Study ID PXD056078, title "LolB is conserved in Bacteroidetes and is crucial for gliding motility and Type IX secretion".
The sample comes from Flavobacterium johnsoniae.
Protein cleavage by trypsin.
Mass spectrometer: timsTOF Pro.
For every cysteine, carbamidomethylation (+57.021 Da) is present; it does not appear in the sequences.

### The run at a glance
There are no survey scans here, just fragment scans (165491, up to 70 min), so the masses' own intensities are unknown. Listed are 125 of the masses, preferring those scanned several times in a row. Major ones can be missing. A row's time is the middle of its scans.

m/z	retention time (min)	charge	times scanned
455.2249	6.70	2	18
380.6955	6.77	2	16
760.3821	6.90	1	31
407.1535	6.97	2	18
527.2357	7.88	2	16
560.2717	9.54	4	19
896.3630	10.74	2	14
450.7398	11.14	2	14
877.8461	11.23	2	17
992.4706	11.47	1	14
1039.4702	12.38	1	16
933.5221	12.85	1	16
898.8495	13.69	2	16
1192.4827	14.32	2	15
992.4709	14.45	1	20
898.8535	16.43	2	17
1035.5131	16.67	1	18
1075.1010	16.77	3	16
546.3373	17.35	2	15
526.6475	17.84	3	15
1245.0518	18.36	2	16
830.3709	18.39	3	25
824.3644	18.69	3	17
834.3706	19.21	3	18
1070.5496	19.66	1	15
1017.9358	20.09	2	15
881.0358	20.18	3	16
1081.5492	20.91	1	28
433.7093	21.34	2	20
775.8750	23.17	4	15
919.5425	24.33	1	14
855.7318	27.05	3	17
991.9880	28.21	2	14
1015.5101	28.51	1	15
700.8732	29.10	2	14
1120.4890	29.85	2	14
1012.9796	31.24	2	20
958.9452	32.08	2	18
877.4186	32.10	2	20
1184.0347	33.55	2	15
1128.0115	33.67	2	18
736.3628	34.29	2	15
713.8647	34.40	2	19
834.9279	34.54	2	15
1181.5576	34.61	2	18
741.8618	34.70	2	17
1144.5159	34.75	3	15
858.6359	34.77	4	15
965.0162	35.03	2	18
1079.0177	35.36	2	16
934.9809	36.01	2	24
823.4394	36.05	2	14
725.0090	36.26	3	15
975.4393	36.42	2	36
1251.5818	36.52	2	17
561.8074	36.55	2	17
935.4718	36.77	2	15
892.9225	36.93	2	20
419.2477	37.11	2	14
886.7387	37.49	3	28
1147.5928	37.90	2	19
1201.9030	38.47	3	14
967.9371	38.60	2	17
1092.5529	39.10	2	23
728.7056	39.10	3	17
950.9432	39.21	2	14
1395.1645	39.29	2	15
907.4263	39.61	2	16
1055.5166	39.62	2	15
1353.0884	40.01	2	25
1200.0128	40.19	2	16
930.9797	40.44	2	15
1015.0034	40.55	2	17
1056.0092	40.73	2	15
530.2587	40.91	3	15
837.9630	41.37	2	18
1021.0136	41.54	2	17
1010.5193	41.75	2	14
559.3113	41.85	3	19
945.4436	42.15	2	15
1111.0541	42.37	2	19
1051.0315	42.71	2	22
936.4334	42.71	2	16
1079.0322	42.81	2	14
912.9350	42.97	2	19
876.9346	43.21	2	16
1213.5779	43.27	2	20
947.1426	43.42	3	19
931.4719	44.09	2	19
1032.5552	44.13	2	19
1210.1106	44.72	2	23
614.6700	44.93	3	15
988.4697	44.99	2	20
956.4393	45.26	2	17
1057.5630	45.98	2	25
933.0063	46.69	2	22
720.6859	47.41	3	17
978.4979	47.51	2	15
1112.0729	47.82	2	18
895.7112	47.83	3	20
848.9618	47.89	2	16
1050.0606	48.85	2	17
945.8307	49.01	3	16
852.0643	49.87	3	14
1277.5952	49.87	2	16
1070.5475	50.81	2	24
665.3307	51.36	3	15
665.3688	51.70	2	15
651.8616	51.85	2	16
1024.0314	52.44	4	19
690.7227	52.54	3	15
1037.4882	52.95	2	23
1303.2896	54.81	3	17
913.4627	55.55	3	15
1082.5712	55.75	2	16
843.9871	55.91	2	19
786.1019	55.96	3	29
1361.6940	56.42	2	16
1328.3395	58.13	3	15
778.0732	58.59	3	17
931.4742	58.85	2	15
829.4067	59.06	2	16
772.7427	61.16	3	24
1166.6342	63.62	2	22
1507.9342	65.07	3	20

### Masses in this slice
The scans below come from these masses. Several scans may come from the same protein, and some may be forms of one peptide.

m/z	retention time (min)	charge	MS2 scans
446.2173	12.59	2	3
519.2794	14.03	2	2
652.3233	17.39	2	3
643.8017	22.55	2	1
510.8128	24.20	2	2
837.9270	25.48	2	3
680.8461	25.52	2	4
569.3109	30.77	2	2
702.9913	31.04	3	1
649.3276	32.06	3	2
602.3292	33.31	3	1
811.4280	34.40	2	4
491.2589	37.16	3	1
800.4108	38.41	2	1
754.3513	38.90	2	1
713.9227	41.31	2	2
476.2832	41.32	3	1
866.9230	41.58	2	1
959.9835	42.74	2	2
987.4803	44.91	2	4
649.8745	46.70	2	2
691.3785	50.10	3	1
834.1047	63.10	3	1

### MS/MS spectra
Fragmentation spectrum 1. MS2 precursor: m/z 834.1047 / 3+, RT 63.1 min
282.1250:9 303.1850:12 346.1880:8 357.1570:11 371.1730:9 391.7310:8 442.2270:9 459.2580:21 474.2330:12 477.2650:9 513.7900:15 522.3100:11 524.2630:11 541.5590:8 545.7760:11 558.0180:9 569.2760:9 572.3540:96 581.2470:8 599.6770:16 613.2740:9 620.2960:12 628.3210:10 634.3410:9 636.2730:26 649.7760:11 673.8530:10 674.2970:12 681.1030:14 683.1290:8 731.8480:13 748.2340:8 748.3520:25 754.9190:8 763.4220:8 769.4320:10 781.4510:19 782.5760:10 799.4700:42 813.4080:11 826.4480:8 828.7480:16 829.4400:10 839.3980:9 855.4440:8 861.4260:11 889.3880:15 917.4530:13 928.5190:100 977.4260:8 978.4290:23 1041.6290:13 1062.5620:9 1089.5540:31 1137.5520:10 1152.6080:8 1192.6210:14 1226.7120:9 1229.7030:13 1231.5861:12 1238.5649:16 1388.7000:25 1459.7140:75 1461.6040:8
Possible sequences:
1) LDYIDGADLIANNAIEQVILNGR (0.90)
Peak annotations:
- 346.19: y3
- 572.35: y5
- 799.47: y7
- 928.52: y8
- 620.30: b5
- 748.35: b7
- 1089.55: b10
- 1459.71: b14
- 391.73: y7-NH3++

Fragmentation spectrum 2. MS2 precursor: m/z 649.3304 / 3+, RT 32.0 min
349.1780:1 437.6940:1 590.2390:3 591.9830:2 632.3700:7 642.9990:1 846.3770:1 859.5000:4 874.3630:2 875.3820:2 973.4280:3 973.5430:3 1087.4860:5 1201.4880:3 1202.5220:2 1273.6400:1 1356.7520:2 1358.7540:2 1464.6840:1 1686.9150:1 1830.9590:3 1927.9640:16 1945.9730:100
Possible sequences:
1) DGSSKDFHVNGGIGLISSR (0.90)
Peak annotations:
- 349.18: y3
- 632.37: y6
- 859.50: y9
- 973.54: y10
- 1356.75: y13
- 1686.92: y16
- 591.98: y17+++
- 1830.96: y18
- 590.24: b6
- 874.36: b8
- 437.69: b8++
- 973.43: b9
- 1087.49: b10
- 846.38: a8
- 1945.97: precursor

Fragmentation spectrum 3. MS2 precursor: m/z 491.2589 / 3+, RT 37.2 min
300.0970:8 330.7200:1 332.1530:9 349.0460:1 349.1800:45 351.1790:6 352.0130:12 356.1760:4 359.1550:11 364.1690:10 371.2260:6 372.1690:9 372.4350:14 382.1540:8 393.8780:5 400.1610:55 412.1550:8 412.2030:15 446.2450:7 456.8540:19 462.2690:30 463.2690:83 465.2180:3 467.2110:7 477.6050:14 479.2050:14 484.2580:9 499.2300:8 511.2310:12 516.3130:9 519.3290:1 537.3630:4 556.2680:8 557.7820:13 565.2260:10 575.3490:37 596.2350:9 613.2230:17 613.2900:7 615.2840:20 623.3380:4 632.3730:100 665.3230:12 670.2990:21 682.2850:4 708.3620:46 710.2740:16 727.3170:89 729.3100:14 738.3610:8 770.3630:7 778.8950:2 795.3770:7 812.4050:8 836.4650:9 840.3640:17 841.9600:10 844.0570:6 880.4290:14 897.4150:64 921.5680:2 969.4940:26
Possible sequences:
1) DFHVNGGIGLISSR (0.99)
Peak annotations:
- 349.18: y3
- 462.27: y4
- 575.35: y5
- 632.37: y6
- 400.16: b3
- 499.23: b4
- 670.30: b6
- 727.32: b7
- 897.42: b9
- 332.15: y3-NH3
- 382.15: b3-H2O
- 596.24: b5-NH3
- 372.17: a3
- 351.18: internal-HVN
- 371.23: internal-GLIS

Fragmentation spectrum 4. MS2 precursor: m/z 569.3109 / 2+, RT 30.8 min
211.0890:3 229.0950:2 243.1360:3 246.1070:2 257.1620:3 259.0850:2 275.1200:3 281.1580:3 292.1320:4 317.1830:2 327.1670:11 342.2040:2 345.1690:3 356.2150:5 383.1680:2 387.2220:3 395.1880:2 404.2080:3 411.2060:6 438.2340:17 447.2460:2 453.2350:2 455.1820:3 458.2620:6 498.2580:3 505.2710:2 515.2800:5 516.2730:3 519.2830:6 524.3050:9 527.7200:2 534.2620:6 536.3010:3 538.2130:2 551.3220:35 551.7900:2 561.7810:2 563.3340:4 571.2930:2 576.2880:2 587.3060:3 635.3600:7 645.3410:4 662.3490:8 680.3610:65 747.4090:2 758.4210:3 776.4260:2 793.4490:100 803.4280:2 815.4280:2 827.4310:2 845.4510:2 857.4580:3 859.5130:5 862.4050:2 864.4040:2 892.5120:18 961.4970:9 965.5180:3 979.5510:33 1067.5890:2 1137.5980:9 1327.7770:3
Possible sequences:
1) ASSVLEIYQK (0.99)
Peak annotations:
- 438.23: y3
- 551.32: y4
- 680.36: y5
- 793.45: y6
- 892.51: y7
- 979.55: y8
- 246.11: b3
- 458.26: b5
- 587.31: b6
- 257.16: y2-H2O
- 662.35: y5-H2O
- 776.43: y6-NH3
- 327.17: b4-H2O
- 845.45: b8-H2O
- 243.14: internal-LE
- 292.13: internal-YQ
- 342.20: internal-VLE
- 387.22: internal-SSVL
- 519.28: internal-LEIY

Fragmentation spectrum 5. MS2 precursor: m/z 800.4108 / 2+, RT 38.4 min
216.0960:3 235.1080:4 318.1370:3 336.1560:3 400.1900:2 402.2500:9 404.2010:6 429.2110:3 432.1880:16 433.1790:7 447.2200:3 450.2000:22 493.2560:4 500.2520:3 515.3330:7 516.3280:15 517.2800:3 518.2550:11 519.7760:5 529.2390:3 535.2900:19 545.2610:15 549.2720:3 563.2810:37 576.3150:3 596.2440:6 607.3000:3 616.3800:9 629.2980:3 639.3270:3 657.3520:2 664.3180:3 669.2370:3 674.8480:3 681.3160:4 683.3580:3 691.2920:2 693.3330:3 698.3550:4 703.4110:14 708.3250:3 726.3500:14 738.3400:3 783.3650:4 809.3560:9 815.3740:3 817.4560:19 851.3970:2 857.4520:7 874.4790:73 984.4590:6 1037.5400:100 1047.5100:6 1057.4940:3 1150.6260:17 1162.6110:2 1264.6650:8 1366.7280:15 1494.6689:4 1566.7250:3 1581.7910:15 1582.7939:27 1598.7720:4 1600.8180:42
Possible sequences:
1) SFTNIYGNSTLNLR (0.99)
Peak annotations:
- 402.25: y3
- 515.33: y4
- 616.38: y5
- 703.41: y6
- 817.46: y7
- 874.48: y8
- 1037.54: y9
- 1150.63: y10
- 1264.67: y11
- 683.36: y12++
- 235.11: b2
- 336.16: b3
- 450.20: b4
- 563.28: b5
- 726.35: b6
- 783.37: b7
- 984.46: b9
- 857.45: y8-NH3
- 674.85: y12-NH3++
- 432.19: b4-H2O
- 433.18: b4-NH3
- 535.29: a5
- 698.36: a6

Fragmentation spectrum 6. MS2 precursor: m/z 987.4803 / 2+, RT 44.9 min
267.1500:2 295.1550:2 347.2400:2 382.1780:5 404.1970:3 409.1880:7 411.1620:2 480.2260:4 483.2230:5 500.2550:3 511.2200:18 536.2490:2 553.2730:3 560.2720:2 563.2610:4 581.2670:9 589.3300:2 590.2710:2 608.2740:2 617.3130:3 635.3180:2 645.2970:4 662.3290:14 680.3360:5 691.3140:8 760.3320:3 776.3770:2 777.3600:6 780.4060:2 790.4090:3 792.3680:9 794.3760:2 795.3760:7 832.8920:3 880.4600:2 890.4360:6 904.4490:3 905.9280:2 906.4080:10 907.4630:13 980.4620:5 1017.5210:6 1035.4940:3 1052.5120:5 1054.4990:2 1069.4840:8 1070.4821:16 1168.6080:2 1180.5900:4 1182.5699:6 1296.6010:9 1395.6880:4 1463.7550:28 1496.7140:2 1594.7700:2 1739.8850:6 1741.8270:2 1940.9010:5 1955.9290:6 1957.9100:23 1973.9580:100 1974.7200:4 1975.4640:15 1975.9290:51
Possible sequences:
1) YAFEPSVYLDAENQLSK (0.90)
Peak annotations:
- 589.33: y5
- 904.45: y8
- 1017.52: y9
- 1180.59: y10
- 1463.76: y13
- 382.18: b3
- 511.22: b4
- 608.27: b5
- 794.38: b7
- 500.26: y9-H2O++
- 590.27: b5-H2O
- 1052.51: b9-H2O
- 483.22: a4
- 1973.96: precursor
Probable second peptide in the scan: FFNATVNLYNTTWNDR, 2+, precursor 988.47. Ions: b3 409.19, b4 480.23, y5 691.31, y6 792.37, y7 906.41, y10 1296.60, y12 1496.71

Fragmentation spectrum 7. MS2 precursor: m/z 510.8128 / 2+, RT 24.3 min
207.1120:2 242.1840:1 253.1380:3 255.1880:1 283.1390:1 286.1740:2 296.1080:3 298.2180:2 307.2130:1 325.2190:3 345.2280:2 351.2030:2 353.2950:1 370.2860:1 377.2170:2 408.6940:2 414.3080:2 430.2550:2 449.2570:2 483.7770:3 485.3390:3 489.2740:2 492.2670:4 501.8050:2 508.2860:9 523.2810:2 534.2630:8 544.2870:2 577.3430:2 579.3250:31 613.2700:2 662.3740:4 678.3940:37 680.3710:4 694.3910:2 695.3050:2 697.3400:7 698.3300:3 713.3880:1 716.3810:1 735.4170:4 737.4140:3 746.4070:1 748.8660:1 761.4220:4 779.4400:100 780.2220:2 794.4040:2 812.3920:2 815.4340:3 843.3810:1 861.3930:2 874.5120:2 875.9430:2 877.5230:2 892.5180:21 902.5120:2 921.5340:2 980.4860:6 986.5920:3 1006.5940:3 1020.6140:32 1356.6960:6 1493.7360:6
Possible sequences:
1) KITVAYGLR (0.99)
Peak annotations:
- 345.23: y3
- 508.29: y4
- 579.33: y5
- 678.39: y6
- 779.44: y7
- 892.52: y8
- 242.18: b2
- 761.42: y7-H2O
- 874.51: y8-H2O
- 325.22: b3-H2O
- 501.81: precursor-H2O++
- 1020.61: precursor

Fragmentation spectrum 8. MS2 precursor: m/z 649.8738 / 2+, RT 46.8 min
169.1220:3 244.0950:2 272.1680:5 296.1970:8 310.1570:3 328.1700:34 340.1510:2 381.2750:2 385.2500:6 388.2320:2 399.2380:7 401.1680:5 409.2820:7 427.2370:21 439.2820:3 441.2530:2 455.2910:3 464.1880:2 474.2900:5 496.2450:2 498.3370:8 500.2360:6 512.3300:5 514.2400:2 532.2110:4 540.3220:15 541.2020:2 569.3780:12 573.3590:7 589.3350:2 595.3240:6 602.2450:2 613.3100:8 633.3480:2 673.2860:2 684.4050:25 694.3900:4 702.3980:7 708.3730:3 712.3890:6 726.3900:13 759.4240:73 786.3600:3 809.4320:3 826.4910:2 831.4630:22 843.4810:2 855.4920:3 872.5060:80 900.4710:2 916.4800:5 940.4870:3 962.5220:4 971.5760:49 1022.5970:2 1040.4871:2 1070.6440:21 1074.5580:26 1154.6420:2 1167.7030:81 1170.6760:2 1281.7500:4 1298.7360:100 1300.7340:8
Possible sequences:
1) MPVVLGEVDVLK (0.99)
Peak annotations:
- 474.29: y4
- 573.36: y5
- 702.40: y6
- 759.42: y7
- 872.51: y8
- 971.58: y9
- 1070.64: y10
- 1167.70: y11
- 328.17: b3
- 427.24: b4
- 540.32: b5
- 726.39: b7
- 940.49: b9
- 855.49: y8-NH3
- 310.16: b3-H2O
- 708.37: b7-H2O
- 512.33: a5
- 1298.74: precursor
- 296.20: internal-PVV
- 401.17: internal-GEVD
- 409.28: internal-PVVL
Probable second peptide in the scan: ILNEFDAIIPR, 2+, precursor 650.87. Ions: y4 498.34, y5 569.38, y6 684.41, b8 916.48, y9 1074.56

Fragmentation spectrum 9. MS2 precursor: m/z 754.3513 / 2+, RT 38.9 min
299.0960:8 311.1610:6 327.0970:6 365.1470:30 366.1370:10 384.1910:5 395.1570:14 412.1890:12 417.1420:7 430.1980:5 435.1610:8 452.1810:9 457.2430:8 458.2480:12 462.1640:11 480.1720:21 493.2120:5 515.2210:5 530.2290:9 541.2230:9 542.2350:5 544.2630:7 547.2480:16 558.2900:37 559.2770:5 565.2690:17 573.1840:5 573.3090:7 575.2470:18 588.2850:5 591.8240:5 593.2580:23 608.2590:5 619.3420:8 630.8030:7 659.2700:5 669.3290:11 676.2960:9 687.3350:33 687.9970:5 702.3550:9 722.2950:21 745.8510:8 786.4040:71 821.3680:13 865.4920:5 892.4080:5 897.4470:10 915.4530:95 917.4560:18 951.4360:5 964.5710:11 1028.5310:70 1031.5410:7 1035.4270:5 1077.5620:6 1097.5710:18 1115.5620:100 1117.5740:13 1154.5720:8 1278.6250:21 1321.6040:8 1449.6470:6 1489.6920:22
Possible sequences:
1) GGDYSLEVETFYK (0.99)
Peak annotations:
- 457.24: y3
- 558.29: y4
- 687.34: y5
- 786.40: y6
- 915.45: y7
- 1028.53: y8
- 1115.56: y9
- 1278.63: y10
- 480.17: b5
- 593.26: b6
- 722.30: b7
- 821.37: b8
- 669.33: y5-H2O
- 462.16: b5-H2O
- 575.25: b6-H2O
- 452.18: a5
- 412.19: internal-TFY

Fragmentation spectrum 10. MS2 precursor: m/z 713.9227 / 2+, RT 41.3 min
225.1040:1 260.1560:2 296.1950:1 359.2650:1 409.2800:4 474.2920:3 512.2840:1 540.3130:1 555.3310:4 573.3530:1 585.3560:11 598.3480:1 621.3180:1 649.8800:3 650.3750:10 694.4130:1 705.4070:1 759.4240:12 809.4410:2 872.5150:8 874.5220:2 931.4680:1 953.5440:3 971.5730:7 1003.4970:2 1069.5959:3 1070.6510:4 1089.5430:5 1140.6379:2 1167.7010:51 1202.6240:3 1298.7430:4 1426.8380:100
Against scan 8, the neutral mass is about 128.10 Da heavier. Shared peaks include that scan's y4, y5, y7, y8, y9, y10 and y11. Shifted by that mass: scan 8's b4 to 555.33 (b5 here).
Possible sequences:
1) KMPVVLGEVDVLK (0.99)
Peak annotations:
- 359.27: y3
- 474.29: y4
- 573.35: y5
- 759.42: y7
- 872.52: y8
- 971.57: y9
- 1070.65: y10
- 1167.70: y11
- 1298.74: y12
- 649.88: y12++
- 555.33: b5
- 953.54: b9
- 705.41: precursor-NH3++
- 1426.84: precursor
- 296.20: internal-PVV
- 409.28: internal-PVVL

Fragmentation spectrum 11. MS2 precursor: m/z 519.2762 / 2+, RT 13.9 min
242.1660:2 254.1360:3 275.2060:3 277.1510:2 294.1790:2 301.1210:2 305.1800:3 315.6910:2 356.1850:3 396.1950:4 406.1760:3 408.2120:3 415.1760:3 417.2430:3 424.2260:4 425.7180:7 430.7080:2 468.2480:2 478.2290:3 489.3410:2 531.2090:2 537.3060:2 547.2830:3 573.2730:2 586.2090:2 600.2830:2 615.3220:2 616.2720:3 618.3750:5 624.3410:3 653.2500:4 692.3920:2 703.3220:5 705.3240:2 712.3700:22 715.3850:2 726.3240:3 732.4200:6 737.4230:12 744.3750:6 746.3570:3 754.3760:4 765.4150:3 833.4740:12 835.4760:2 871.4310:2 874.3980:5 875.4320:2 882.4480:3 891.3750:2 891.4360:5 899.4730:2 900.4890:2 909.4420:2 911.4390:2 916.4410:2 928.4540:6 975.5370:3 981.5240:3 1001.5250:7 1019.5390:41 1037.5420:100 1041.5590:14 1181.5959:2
Possible sequences:
1) HYLSDKFK (0.45)
2) HYISDKFK (0.45)
Peak annotations (top candidate):
- 294.18: y2
- 537.31: y4
- 624.34: y5
- 737.42: y6
- 900.49: y7
- 616.27: b5
- 744.38: b6
- 891.44: b7
- 277.15: y2-NH3
- 874.40: b7-NH3
- 1037.54: precursor

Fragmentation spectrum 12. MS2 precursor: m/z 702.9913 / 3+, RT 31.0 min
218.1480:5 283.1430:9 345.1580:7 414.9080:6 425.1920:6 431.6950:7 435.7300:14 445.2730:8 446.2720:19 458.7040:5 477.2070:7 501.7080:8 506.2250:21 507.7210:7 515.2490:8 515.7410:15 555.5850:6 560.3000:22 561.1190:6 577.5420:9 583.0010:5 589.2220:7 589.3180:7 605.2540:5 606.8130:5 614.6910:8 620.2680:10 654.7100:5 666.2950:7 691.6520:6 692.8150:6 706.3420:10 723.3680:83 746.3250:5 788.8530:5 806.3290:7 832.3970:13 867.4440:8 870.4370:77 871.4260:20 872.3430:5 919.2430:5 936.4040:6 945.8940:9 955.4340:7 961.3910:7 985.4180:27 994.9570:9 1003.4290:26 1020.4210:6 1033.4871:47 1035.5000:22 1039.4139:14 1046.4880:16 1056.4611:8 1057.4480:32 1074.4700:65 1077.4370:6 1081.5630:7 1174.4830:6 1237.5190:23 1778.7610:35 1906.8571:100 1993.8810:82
Possible sequences:
1) LSEDNKDNSAYFYDLNAK (0.99)
Peak annotations:
- 218.15: y2
- 445.27: y4
- 560.30: y5
- 723.37: y6
- 870.44: y7
- 435.73: y7++
- 1033.49: y8
- 1906.86: y16
- 1993.88: y17
- 458.70: b8++
- 1003.43: b9
- 1074.47: b10
- 1237.52: b11
- 692.82: b12++
- 706.34: y6-NH3
- 985.42: b9-H2O
- 1056.46: b10-H2O
- 1057.45: b10-NH3
- 936.40: b16-H2O++
- 506.23: internal-YDLN

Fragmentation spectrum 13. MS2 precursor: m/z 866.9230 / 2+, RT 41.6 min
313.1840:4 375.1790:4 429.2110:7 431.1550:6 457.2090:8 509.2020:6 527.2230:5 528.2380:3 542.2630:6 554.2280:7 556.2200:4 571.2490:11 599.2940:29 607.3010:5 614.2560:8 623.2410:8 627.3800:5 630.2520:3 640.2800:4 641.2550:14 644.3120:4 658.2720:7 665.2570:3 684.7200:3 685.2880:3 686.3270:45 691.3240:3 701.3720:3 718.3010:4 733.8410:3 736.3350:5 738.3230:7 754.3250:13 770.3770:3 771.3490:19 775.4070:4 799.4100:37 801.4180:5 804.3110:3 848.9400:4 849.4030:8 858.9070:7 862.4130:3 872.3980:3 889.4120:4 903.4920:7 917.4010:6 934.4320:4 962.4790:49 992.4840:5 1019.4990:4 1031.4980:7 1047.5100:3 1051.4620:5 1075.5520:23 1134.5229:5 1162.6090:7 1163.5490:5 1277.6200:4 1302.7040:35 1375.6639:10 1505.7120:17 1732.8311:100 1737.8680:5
Possible sequences:
1) LNDNNSLYLSGYFGR (0.99)
Peak annotations:
- 542.26: y4
- 599.29: y5
- 686.33: y6
- 799.41: y7
- 962.48: y8
- 1075.55: y9
- 1162.61: y10
- 1505.71: y13
- 457.21: b4
- 571.25: b5
- 658.27: b6
- 771.35: b7
- 934.43: b8
- 1047.51: b9
- 1134.52: b10
- 554.23: b5-NH3
- 640.28: b6-H2O
- 641.26: b6-NH3
- 754.33: b7-NH3
- 917.40: b8-NH3
- 429.21: a4
- 1732.83: precursor
- 431.16: internal-DNNS

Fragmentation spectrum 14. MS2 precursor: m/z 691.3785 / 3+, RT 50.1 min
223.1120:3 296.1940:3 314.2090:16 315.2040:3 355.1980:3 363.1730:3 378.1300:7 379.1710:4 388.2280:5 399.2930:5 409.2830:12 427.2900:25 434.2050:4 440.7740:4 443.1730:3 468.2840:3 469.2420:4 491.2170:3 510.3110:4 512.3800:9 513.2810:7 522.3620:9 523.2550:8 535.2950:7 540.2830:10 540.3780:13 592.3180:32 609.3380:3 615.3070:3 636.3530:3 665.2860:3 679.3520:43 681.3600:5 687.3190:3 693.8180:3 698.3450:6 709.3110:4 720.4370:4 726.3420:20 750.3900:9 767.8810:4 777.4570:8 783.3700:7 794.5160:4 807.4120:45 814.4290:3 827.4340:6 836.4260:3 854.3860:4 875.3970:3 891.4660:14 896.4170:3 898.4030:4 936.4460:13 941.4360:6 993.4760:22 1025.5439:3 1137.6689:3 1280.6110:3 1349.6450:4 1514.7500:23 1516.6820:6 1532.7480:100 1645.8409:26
Possible sequences:
1) SILLLPGVTNAGEGASGFNVR (0.99)
Peak annotations:
- 388.23: y3
- 535.30: y4
- 592.32: y5
- 679.35: y6
- 750.39: y7
- 807.41: y8
- 936.45: y9
- 993.48: y10
- 1532.75: y16
- 1645.84: y17
- 314.21: b3
- 427.29: b4
- 540.38: b5
- 1514.75: y16-H2O
- 814.43: y17-H2O++
- 296.19: b3-H2O
- 409.28: b4-H2O
- 522.36: b5-H2O
- 512.38: a5
- 355.20: internal-PGVT
- 469.24: internal-PGVTN

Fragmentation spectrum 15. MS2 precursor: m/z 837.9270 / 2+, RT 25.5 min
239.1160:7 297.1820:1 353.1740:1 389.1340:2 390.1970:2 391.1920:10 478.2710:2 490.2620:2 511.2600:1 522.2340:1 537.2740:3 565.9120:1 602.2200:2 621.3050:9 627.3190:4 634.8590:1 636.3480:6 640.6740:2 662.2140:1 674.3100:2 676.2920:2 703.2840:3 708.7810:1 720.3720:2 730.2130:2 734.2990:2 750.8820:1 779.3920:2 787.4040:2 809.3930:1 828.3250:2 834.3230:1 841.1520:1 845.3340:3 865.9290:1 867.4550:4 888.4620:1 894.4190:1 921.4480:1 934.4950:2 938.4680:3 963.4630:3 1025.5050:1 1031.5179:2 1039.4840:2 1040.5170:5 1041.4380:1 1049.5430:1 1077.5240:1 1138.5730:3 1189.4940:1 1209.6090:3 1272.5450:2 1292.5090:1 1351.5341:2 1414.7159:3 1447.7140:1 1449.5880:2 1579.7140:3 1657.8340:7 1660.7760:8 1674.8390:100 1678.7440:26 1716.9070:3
Possible sequences:
1) THNLAVTSAYNLNEK (0.90)
Peak annotations:
- 390.20: y3
- 938.47: y8
- 1138.57: y10
- 1209.61: y11
- 787.40: y14++
- 239.12: b2
- 537.27: b5
- 636.35: b6
- 921.45: y8-NH3
- 511.26: y9-H2O++
- 720.37: b7-NH3
- 1040.52: b10-H2O
- 1674.84: precursor

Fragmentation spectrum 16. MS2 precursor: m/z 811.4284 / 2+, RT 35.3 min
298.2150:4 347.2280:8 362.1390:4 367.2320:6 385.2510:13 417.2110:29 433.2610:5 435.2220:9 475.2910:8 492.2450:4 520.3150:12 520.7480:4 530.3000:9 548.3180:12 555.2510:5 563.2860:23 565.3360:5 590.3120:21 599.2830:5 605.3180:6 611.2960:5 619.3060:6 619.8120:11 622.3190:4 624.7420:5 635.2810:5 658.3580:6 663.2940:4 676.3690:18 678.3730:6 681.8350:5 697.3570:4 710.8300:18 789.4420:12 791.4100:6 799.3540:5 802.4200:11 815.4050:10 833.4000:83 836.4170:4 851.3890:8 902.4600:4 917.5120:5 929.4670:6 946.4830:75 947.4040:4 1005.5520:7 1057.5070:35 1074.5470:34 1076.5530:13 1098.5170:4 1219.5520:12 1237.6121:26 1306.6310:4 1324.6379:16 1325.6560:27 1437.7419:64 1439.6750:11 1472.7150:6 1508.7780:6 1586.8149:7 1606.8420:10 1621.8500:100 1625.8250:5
Possible sequences:
1) LAISYQLNEDQSIK (0.99)
Peak annotations:
- 347.23: y3
- 475.29: y4
- 590.31: y5
- 833.40: y7
- 417.21: y7++
- 946.48: y8
- 1074.55: y9
- 1237.61: y10
- 619.31: y10++
- 1324.64: y11
- 1437.74: y12
- 1508.78: y13
- 298.22: b3
- 385.25: b4
- 548.32: b5
- 676.37: b6
- 789.44: b7
- 815.41: y7-H2O
- 929.47: y8-NH3
- 1057.51: y9-NH3
- 1306.63: y11-H2O
- 367.23: b4-H2O
- 530.30: b5-H2O
- 658.36: b6-H2O
- 520.32: a5
- 802.42: precursor-H2O++
- 1621.85: precursor
- 492.25: internal-ISYQ

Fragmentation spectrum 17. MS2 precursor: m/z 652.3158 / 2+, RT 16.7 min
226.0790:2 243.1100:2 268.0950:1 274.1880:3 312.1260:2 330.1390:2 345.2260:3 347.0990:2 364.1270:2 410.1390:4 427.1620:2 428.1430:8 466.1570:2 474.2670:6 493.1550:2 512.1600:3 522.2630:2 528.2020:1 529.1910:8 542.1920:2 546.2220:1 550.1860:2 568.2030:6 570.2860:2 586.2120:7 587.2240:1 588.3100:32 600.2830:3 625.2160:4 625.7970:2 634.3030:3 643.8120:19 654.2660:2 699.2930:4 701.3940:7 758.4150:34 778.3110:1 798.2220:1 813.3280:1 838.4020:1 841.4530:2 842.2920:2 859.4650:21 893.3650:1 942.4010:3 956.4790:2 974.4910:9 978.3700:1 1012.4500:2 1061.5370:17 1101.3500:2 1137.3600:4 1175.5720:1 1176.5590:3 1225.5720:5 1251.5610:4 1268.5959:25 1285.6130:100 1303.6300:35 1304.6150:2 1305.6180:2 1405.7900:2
Possible sequences:
1) QNSDTGINEAVR (0.99)
Peak annotations:
- 274.19: y2
- 345.23: y3
- 474.27: y4
- 588.31: y5
- 701.39: y6
- 758.42: y7
- 859.47: y8
- 974.49: y9
- 1061.54: y10
- 1175.57: y11
- 243.11: b2
- 330.14: b3
- 546.22: b5
- 841.45: y8-H2O
- 956.48: y9-H2O
- 522.26: y10-H2O++
- 226.08: b2-NH3
- 312.13: b3-H2O
- 427.16: b4-H2O
- 428.14: b4-NH3
- 528.20: b5-H2O
- 529.19: b5-NH3
- 586.21: b6-NH3
- 699.29: b7-NH3
- 813.33: b8-NH3
- 1012.45: b10-H2O
- 643.81: precursor-NH3++
- 1303.63: precursor

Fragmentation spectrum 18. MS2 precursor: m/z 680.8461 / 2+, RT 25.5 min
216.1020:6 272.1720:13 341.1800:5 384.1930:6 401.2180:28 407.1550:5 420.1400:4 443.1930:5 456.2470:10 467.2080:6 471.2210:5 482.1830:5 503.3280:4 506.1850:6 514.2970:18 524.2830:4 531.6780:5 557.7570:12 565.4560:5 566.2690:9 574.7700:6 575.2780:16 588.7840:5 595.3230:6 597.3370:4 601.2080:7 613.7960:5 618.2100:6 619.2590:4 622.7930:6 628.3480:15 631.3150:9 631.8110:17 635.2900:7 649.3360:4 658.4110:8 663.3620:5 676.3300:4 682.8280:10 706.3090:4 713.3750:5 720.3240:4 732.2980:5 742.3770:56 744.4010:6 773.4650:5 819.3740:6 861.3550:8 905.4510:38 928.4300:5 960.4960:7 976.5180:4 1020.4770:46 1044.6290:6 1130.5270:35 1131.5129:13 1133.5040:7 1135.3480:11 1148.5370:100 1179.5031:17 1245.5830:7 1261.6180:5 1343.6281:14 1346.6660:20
Possible sequences:
1) VIQDYNNLEPR (0.99)
Peak annotations:
- 272.17: y2
- 401.22: y3
- 514.30: y4
- 628.35: y5
- 742.38: y6
- 905.45: y7
- 1020.48: y8
- 1148.54: y9
- 574.77: y9++
- 1261.62: y10
- 631.32: y10++
- 456.25: b4
- 960.50: b8
- 384.19: y3-NH3
- 1130.53: y9-H2O
- 1131.51: y9-NH3
- 622.79: y10-NH3++
- 407.16: internal-QDY
- 471.22: internal-NNLE

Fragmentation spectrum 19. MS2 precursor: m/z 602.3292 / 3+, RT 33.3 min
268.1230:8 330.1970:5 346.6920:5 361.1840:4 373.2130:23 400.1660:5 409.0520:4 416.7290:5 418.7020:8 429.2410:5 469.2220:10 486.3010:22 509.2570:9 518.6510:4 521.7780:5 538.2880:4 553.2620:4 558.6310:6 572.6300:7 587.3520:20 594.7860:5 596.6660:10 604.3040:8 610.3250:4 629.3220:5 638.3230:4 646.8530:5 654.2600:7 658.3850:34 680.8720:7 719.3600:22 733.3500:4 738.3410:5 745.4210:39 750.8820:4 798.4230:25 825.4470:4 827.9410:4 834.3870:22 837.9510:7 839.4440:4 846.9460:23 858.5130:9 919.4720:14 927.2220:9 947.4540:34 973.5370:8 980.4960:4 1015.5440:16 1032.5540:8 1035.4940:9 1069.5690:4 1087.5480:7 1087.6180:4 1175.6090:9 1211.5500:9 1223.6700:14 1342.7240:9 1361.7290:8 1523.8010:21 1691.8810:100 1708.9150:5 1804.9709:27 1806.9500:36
Possible sequences:
1) LPAYHHLDISATLTPR (0.99)
Peak annotations:
- 373.21: y3
- 486.30: y4
- 587.35: y5
- 658.39: y6
- 745.42: y7
- 858.51: y8
- 973.54: y9
- 1223.67: y11
- 680.87: y12++
- 1523.80: y13
- 1691.88: y15
- 719.36: b6
- 416.73: b7++
- 1069.57: y10-NH3
- 1342.72: y12-H2O
- 521.78: b9-H2O++
- 1804.97: precursor
- 469.22: internal-PAYH

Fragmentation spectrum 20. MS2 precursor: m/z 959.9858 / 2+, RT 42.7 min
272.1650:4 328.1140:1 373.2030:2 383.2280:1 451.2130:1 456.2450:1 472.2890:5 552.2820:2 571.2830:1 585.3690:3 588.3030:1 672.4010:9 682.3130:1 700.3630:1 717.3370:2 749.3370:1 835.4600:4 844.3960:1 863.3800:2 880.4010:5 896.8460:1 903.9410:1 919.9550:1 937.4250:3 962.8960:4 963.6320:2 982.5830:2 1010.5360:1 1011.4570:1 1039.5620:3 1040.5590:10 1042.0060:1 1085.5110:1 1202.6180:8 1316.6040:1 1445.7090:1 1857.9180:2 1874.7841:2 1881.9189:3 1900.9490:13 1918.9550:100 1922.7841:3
Possible sequences:
1) IGTTTNEYGFYSITVPR (0.99)
Peak annotations:
- 472.29: y4
- 585.37: y5
- 672.40: y6
- 835.46: y7
- 1039.56: y9
- 1202.62: y10
- 1445.71: y12
- 272.17: b3
- 373.20: b4
- 588.30: b6
- 717.34: b7
- 880.40: b8
- 937.43: b9
- 456.25: b5-H2O
- 571.28: b6-NH3
- 863.38: b8-NH3
- 1316.60: b12-H2O
- 1918.96: precursor

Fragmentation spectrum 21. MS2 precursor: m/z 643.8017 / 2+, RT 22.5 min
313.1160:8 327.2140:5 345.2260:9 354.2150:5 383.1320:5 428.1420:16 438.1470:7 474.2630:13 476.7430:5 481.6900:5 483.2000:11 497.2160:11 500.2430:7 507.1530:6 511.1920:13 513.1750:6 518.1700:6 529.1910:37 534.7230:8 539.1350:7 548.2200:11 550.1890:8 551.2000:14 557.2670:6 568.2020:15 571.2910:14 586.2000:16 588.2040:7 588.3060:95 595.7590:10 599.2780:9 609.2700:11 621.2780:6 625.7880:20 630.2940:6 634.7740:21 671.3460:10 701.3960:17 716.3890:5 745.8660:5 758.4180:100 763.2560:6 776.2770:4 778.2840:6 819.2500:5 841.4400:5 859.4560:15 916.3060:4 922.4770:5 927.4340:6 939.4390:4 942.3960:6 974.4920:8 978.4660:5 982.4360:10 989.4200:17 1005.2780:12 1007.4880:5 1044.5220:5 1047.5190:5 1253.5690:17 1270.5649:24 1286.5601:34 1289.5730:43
Against scan 17, the neutral mass is about 17.03 Da lighter. The peaks in common include that scan's y3, y4, y5, y6, y7, y8 and y9. Shifted by that mass: that scan's b3 to 313.12, b5 to 529.19.
Possible sequences:
1) (pyro)-QNSDTGINEAVR (0.99)
Peak annotations:
- 345.23: y3
- 474.26: y4
- 588.31: y5
- 701.40: y6
- 758.42: y7
- 859.46: y8
- 974.49: y9
- 313.12: b3
- 428.14: b4
- 529.19: b5
- 942.40: b9
- 327.21: y3-H2O
- 571.29: y5-NH3
- 841.44: y8-H2O
- 568.20: b6-H2O

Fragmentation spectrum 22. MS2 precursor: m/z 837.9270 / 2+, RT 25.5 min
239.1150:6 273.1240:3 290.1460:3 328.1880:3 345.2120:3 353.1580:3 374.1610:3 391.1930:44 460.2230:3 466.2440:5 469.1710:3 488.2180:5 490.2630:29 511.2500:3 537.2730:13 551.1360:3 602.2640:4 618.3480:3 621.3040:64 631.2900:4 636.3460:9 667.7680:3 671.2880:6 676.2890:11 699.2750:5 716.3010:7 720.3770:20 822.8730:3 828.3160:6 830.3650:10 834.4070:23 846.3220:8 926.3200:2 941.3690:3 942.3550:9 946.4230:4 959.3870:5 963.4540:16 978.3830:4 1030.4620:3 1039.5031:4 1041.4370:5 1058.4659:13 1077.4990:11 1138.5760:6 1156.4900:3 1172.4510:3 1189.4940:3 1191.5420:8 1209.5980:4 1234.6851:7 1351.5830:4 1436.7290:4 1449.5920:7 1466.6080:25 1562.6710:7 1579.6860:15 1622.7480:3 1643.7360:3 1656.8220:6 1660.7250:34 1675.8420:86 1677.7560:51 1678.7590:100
Same precursor as scan 15 and at about the same time. The peaks in common include that scan's b2, b5, b6, y10 and y11.
Possible sequences:
1) THNLAVTSAYNLNEK (0.90)
Peak annotations:
- 1039.50: y9
- 1138.58: y10
- 1209.60: y11
- 1436.73: y13
- 239.12: b2
- 353.16: b3
- 466.24: b4
- 537.27: b5
- 636.35: b6
- 834.41: y7-NH3
- 511.25: y9-H2O++
- 618.35: b6-H2O
- 720.38: b7-NH3

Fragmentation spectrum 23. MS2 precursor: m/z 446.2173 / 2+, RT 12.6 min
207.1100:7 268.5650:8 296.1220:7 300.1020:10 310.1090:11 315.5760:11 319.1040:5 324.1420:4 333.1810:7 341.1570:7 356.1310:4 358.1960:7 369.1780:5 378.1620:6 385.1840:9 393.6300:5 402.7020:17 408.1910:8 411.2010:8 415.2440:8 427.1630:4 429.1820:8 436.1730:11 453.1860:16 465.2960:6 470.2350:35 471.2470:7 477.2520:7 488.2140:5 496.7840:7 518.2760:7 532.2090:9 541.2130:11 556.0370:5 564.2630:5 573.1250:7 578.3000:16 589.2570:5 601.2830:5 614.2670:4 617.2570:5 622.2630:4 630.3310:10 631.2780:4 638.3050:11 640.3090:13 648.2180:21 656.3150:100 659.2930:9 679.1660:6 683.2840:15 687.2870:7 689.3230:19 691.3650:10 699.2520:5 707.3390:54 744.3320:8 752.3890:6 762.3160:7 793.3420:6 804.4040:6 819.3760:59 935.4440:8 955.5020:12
Possible sequences:
1) SPEMSVNK (0.99)
Peak annotations:
- 578.30: y5
- 707.34: y6
- 402.70: y7++
- 532.21: b5
- 631.28: b6
- 296.12: b3-H2O
- 427.16: b4-H2O
Probable second peptide in the scan: AYWHEGK, 2+, precursor 445.71. Ions: y3 333.18, y4 470.24, y5 656.32, b5 687.29

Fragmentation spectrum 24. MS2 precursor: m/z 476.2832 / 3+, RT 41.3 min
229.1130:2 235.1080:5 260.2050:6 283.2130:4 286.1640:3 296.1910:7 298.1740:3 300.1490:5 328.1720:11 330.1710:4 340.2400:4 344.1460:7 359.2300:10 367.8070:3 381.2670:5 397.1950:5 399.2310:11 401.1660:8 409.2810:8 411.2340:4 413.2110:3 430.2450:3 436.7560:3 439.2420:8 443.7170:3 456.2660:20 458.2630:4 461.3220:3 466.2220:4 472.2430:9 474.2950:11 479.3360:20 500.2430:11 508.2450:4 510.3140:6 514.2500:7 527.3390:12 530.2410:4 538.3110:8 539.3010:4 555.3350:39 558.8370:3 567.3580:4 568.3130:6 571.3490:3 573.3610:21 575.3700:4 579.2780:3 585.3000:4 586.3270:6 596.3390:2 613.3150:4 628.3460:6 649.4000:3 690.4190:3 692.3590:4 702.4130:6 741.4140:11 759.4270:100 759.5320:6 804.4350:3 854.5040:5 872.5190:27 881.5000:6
The same neutral mass as scan 10, at another charge and at about the same time. Shared peaks include scan 10's b5, y4, y5, y7 and y8.
Possible sequences:
1) KMPVVLGEVDVLK (0.99)
Peak annotations:
- 474.30: y4
- 573.36: y5
- 702.41: y6
- 759.43: y7
- 872.52: y8
- 436.76: y8++
- 456.27: b4
- 555.34: b5
- 741.41: y7-H2O
- 854.50: y8-H2O
- 439.24: b4-NH3
- 538.31: b5-NH3
- 527.34: a5
- 328.17: internal-MPV
- 344.15: internal-EVD
- 401.17: internal-GEVD
- 409.28: internal-PVVL

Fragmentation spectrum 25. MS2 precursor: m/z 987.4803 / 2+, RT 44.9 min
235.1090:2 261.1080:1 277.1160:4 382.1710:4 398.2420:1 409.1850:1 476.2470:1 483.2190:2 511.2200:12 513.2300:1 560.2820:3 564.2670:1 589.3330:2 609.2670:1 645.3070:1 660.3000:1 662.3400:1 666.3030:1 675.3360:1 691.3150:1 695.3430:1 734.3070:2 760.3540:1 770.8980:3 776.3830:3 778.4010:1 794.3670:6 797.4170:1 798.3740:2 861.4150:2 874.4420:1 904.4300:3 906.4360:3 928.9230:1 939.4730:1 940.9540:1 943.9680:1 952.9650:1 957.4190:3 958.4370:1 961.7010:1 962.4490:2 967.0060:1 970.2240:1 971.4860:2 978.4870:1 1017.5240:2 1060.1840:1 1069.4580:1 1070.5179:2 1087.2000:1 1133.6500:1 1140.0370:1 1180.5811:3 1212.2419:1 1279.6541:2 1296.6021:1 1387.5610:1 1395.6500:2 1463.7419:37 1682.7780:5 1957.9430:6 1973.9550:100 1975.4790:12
Same precursor as scan 6 and at about the same time. Recurring here: scan 6's b3, b4, b7, y5, y8, y9, y10 and y13.
Possible sequences:
1) YAFEPSVYLDAENQLSK (0.99)
Peak annotations:
- 589.33: y5
- 904.43: y8
- 1017.52: y9
- 1180.58: y10
- 1279.65: y11
- 1463.74: y13
- 235.11: b2
- 382.17: b3
- 511.22: b4
- 794.37: b7
- 957.42: b8
- 1070.52: b9
- 675.34: y12-NH3++
- 861.42: y15-H2O++
- 978.49: precursor-H2O++
- 1973.96: precursor

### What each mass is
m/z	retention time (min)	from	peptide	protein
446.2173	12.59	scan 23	SPEMSVNK	isocitrate dehydrogenase (NADP(+)) (A5FHV3)
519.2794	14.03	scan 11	HYLSDKFK (I or L uncertain)	isocitrate dehydrogenase (NADP(+)) (A5FHV3)
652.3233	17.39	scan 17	QNSDTGINEAVR	isocitrate dehydrogenase (NADP(+)) (A5FHV3)
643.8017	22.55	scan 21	(pyro)-QNSDTGINEAVR	isocitrate dehydrogenase (NADP(+)) (A5FHV3)
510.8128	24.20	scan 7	KITVAYGLR	isocitrate dehydrogenase (NADP(+)) (A5FHV3)
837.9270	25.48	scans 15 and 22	THNLAVTSAYNLNEK	isocitrate dehydrogenase (NADP(+)) (A5FHV3)
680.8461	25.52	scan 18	VIQDYNNLEPR	isocitrate dehydrogenase (NADP(+)) (A5FHV3)
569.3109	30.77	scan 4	ASSVLEIYQK	isocitrate dehydrogenase (NADP(+)) (A5FHV3)
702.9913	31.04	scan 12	LSEDNKDNSAYFYDLNAK	isocitrate dehydrogenase (NADP(+)) (A5FHV3)
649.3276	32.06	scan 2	DGSSKDFHVNGGIGLISSR	isocitrate dehydrogenase (NADP(+)) (A5FHV3)
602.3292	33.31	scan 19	LPAYHHLDISATLTPR	isocitrate dehydrogenase (NADP(+)) (A5FHV3)
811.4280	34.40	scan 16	LAISYQLNEDQSIK	isocitrate dehydrogenase (NADP(+)) (A5FHV3)
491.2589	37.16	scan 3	DFHVNGGIGLISSR	isocitrate dehydrogenase (NADP(+)) (A5FHV3)
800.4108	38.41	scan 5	SFTNIYGNSTLNLR	isocitrate dehydrogenase (NADP(+)) (A5FHV3)
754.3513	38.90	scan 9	GGDYSLEVETFYK	isocitrate dehydrogenase (NADP(+)) (A5FHV3)
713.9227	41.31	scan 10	KMPVVLGEVDVLK	isocitrate dehydrogenase (NADP(+)) (A5FHV3)
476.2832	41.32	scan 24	KMPVVLGEVDVLK	isocitrate dehydrogenase (NADP(+)) (A5FHV3)
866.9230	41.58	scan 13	LNDNNSLYLSGYFGR	isocitrate dehydrogenase (NADP(+)) (A5FHV3)
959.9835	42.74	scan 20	IGTTTNEYGFYSITVPR	isocitrate dehydrogenase (NADP(+)) (A5FHV3)
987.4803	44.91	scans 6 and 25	YAFEPSVYLDAENQLSK	isocitrate dehydrogenase (NADP(+)) (A5FHV3)
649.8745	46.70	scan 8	MPVVLGEVDVLK	isocitrate dehydrogenase (NADP(+)) (A5FHV3)
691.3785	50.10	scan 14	SILLLPGVTNAGEGASGFNVR	isocitrate dehydrogenase (NADP(+)) (A5FHV3)
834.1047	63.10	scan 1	LDYIDGADLIANNAIEQVILNGR	isocitrate dehydrogenase (NADP(+)) (A5FHV3)

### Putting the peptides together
- Scans 1, 2, 3, 4, 5, 6, 7, 8, 9, 10, 11, 12, 13, 14, 15, 16, 17, 18, 19, 20, 21, 22, 23, 24 and 25: 21 peptides of isocitrate dehydrogenase (NADP(+)) (Fjoh_2180, A5FHV3). These scans cover residues 52-68, 122-129, 137-170, 222-250, 279-296, 301-315, 323-336, 384-391, 426-451, 497-521, 571-583, 589-611, 666-680, 720-735 and 766-777 of its 793 residues.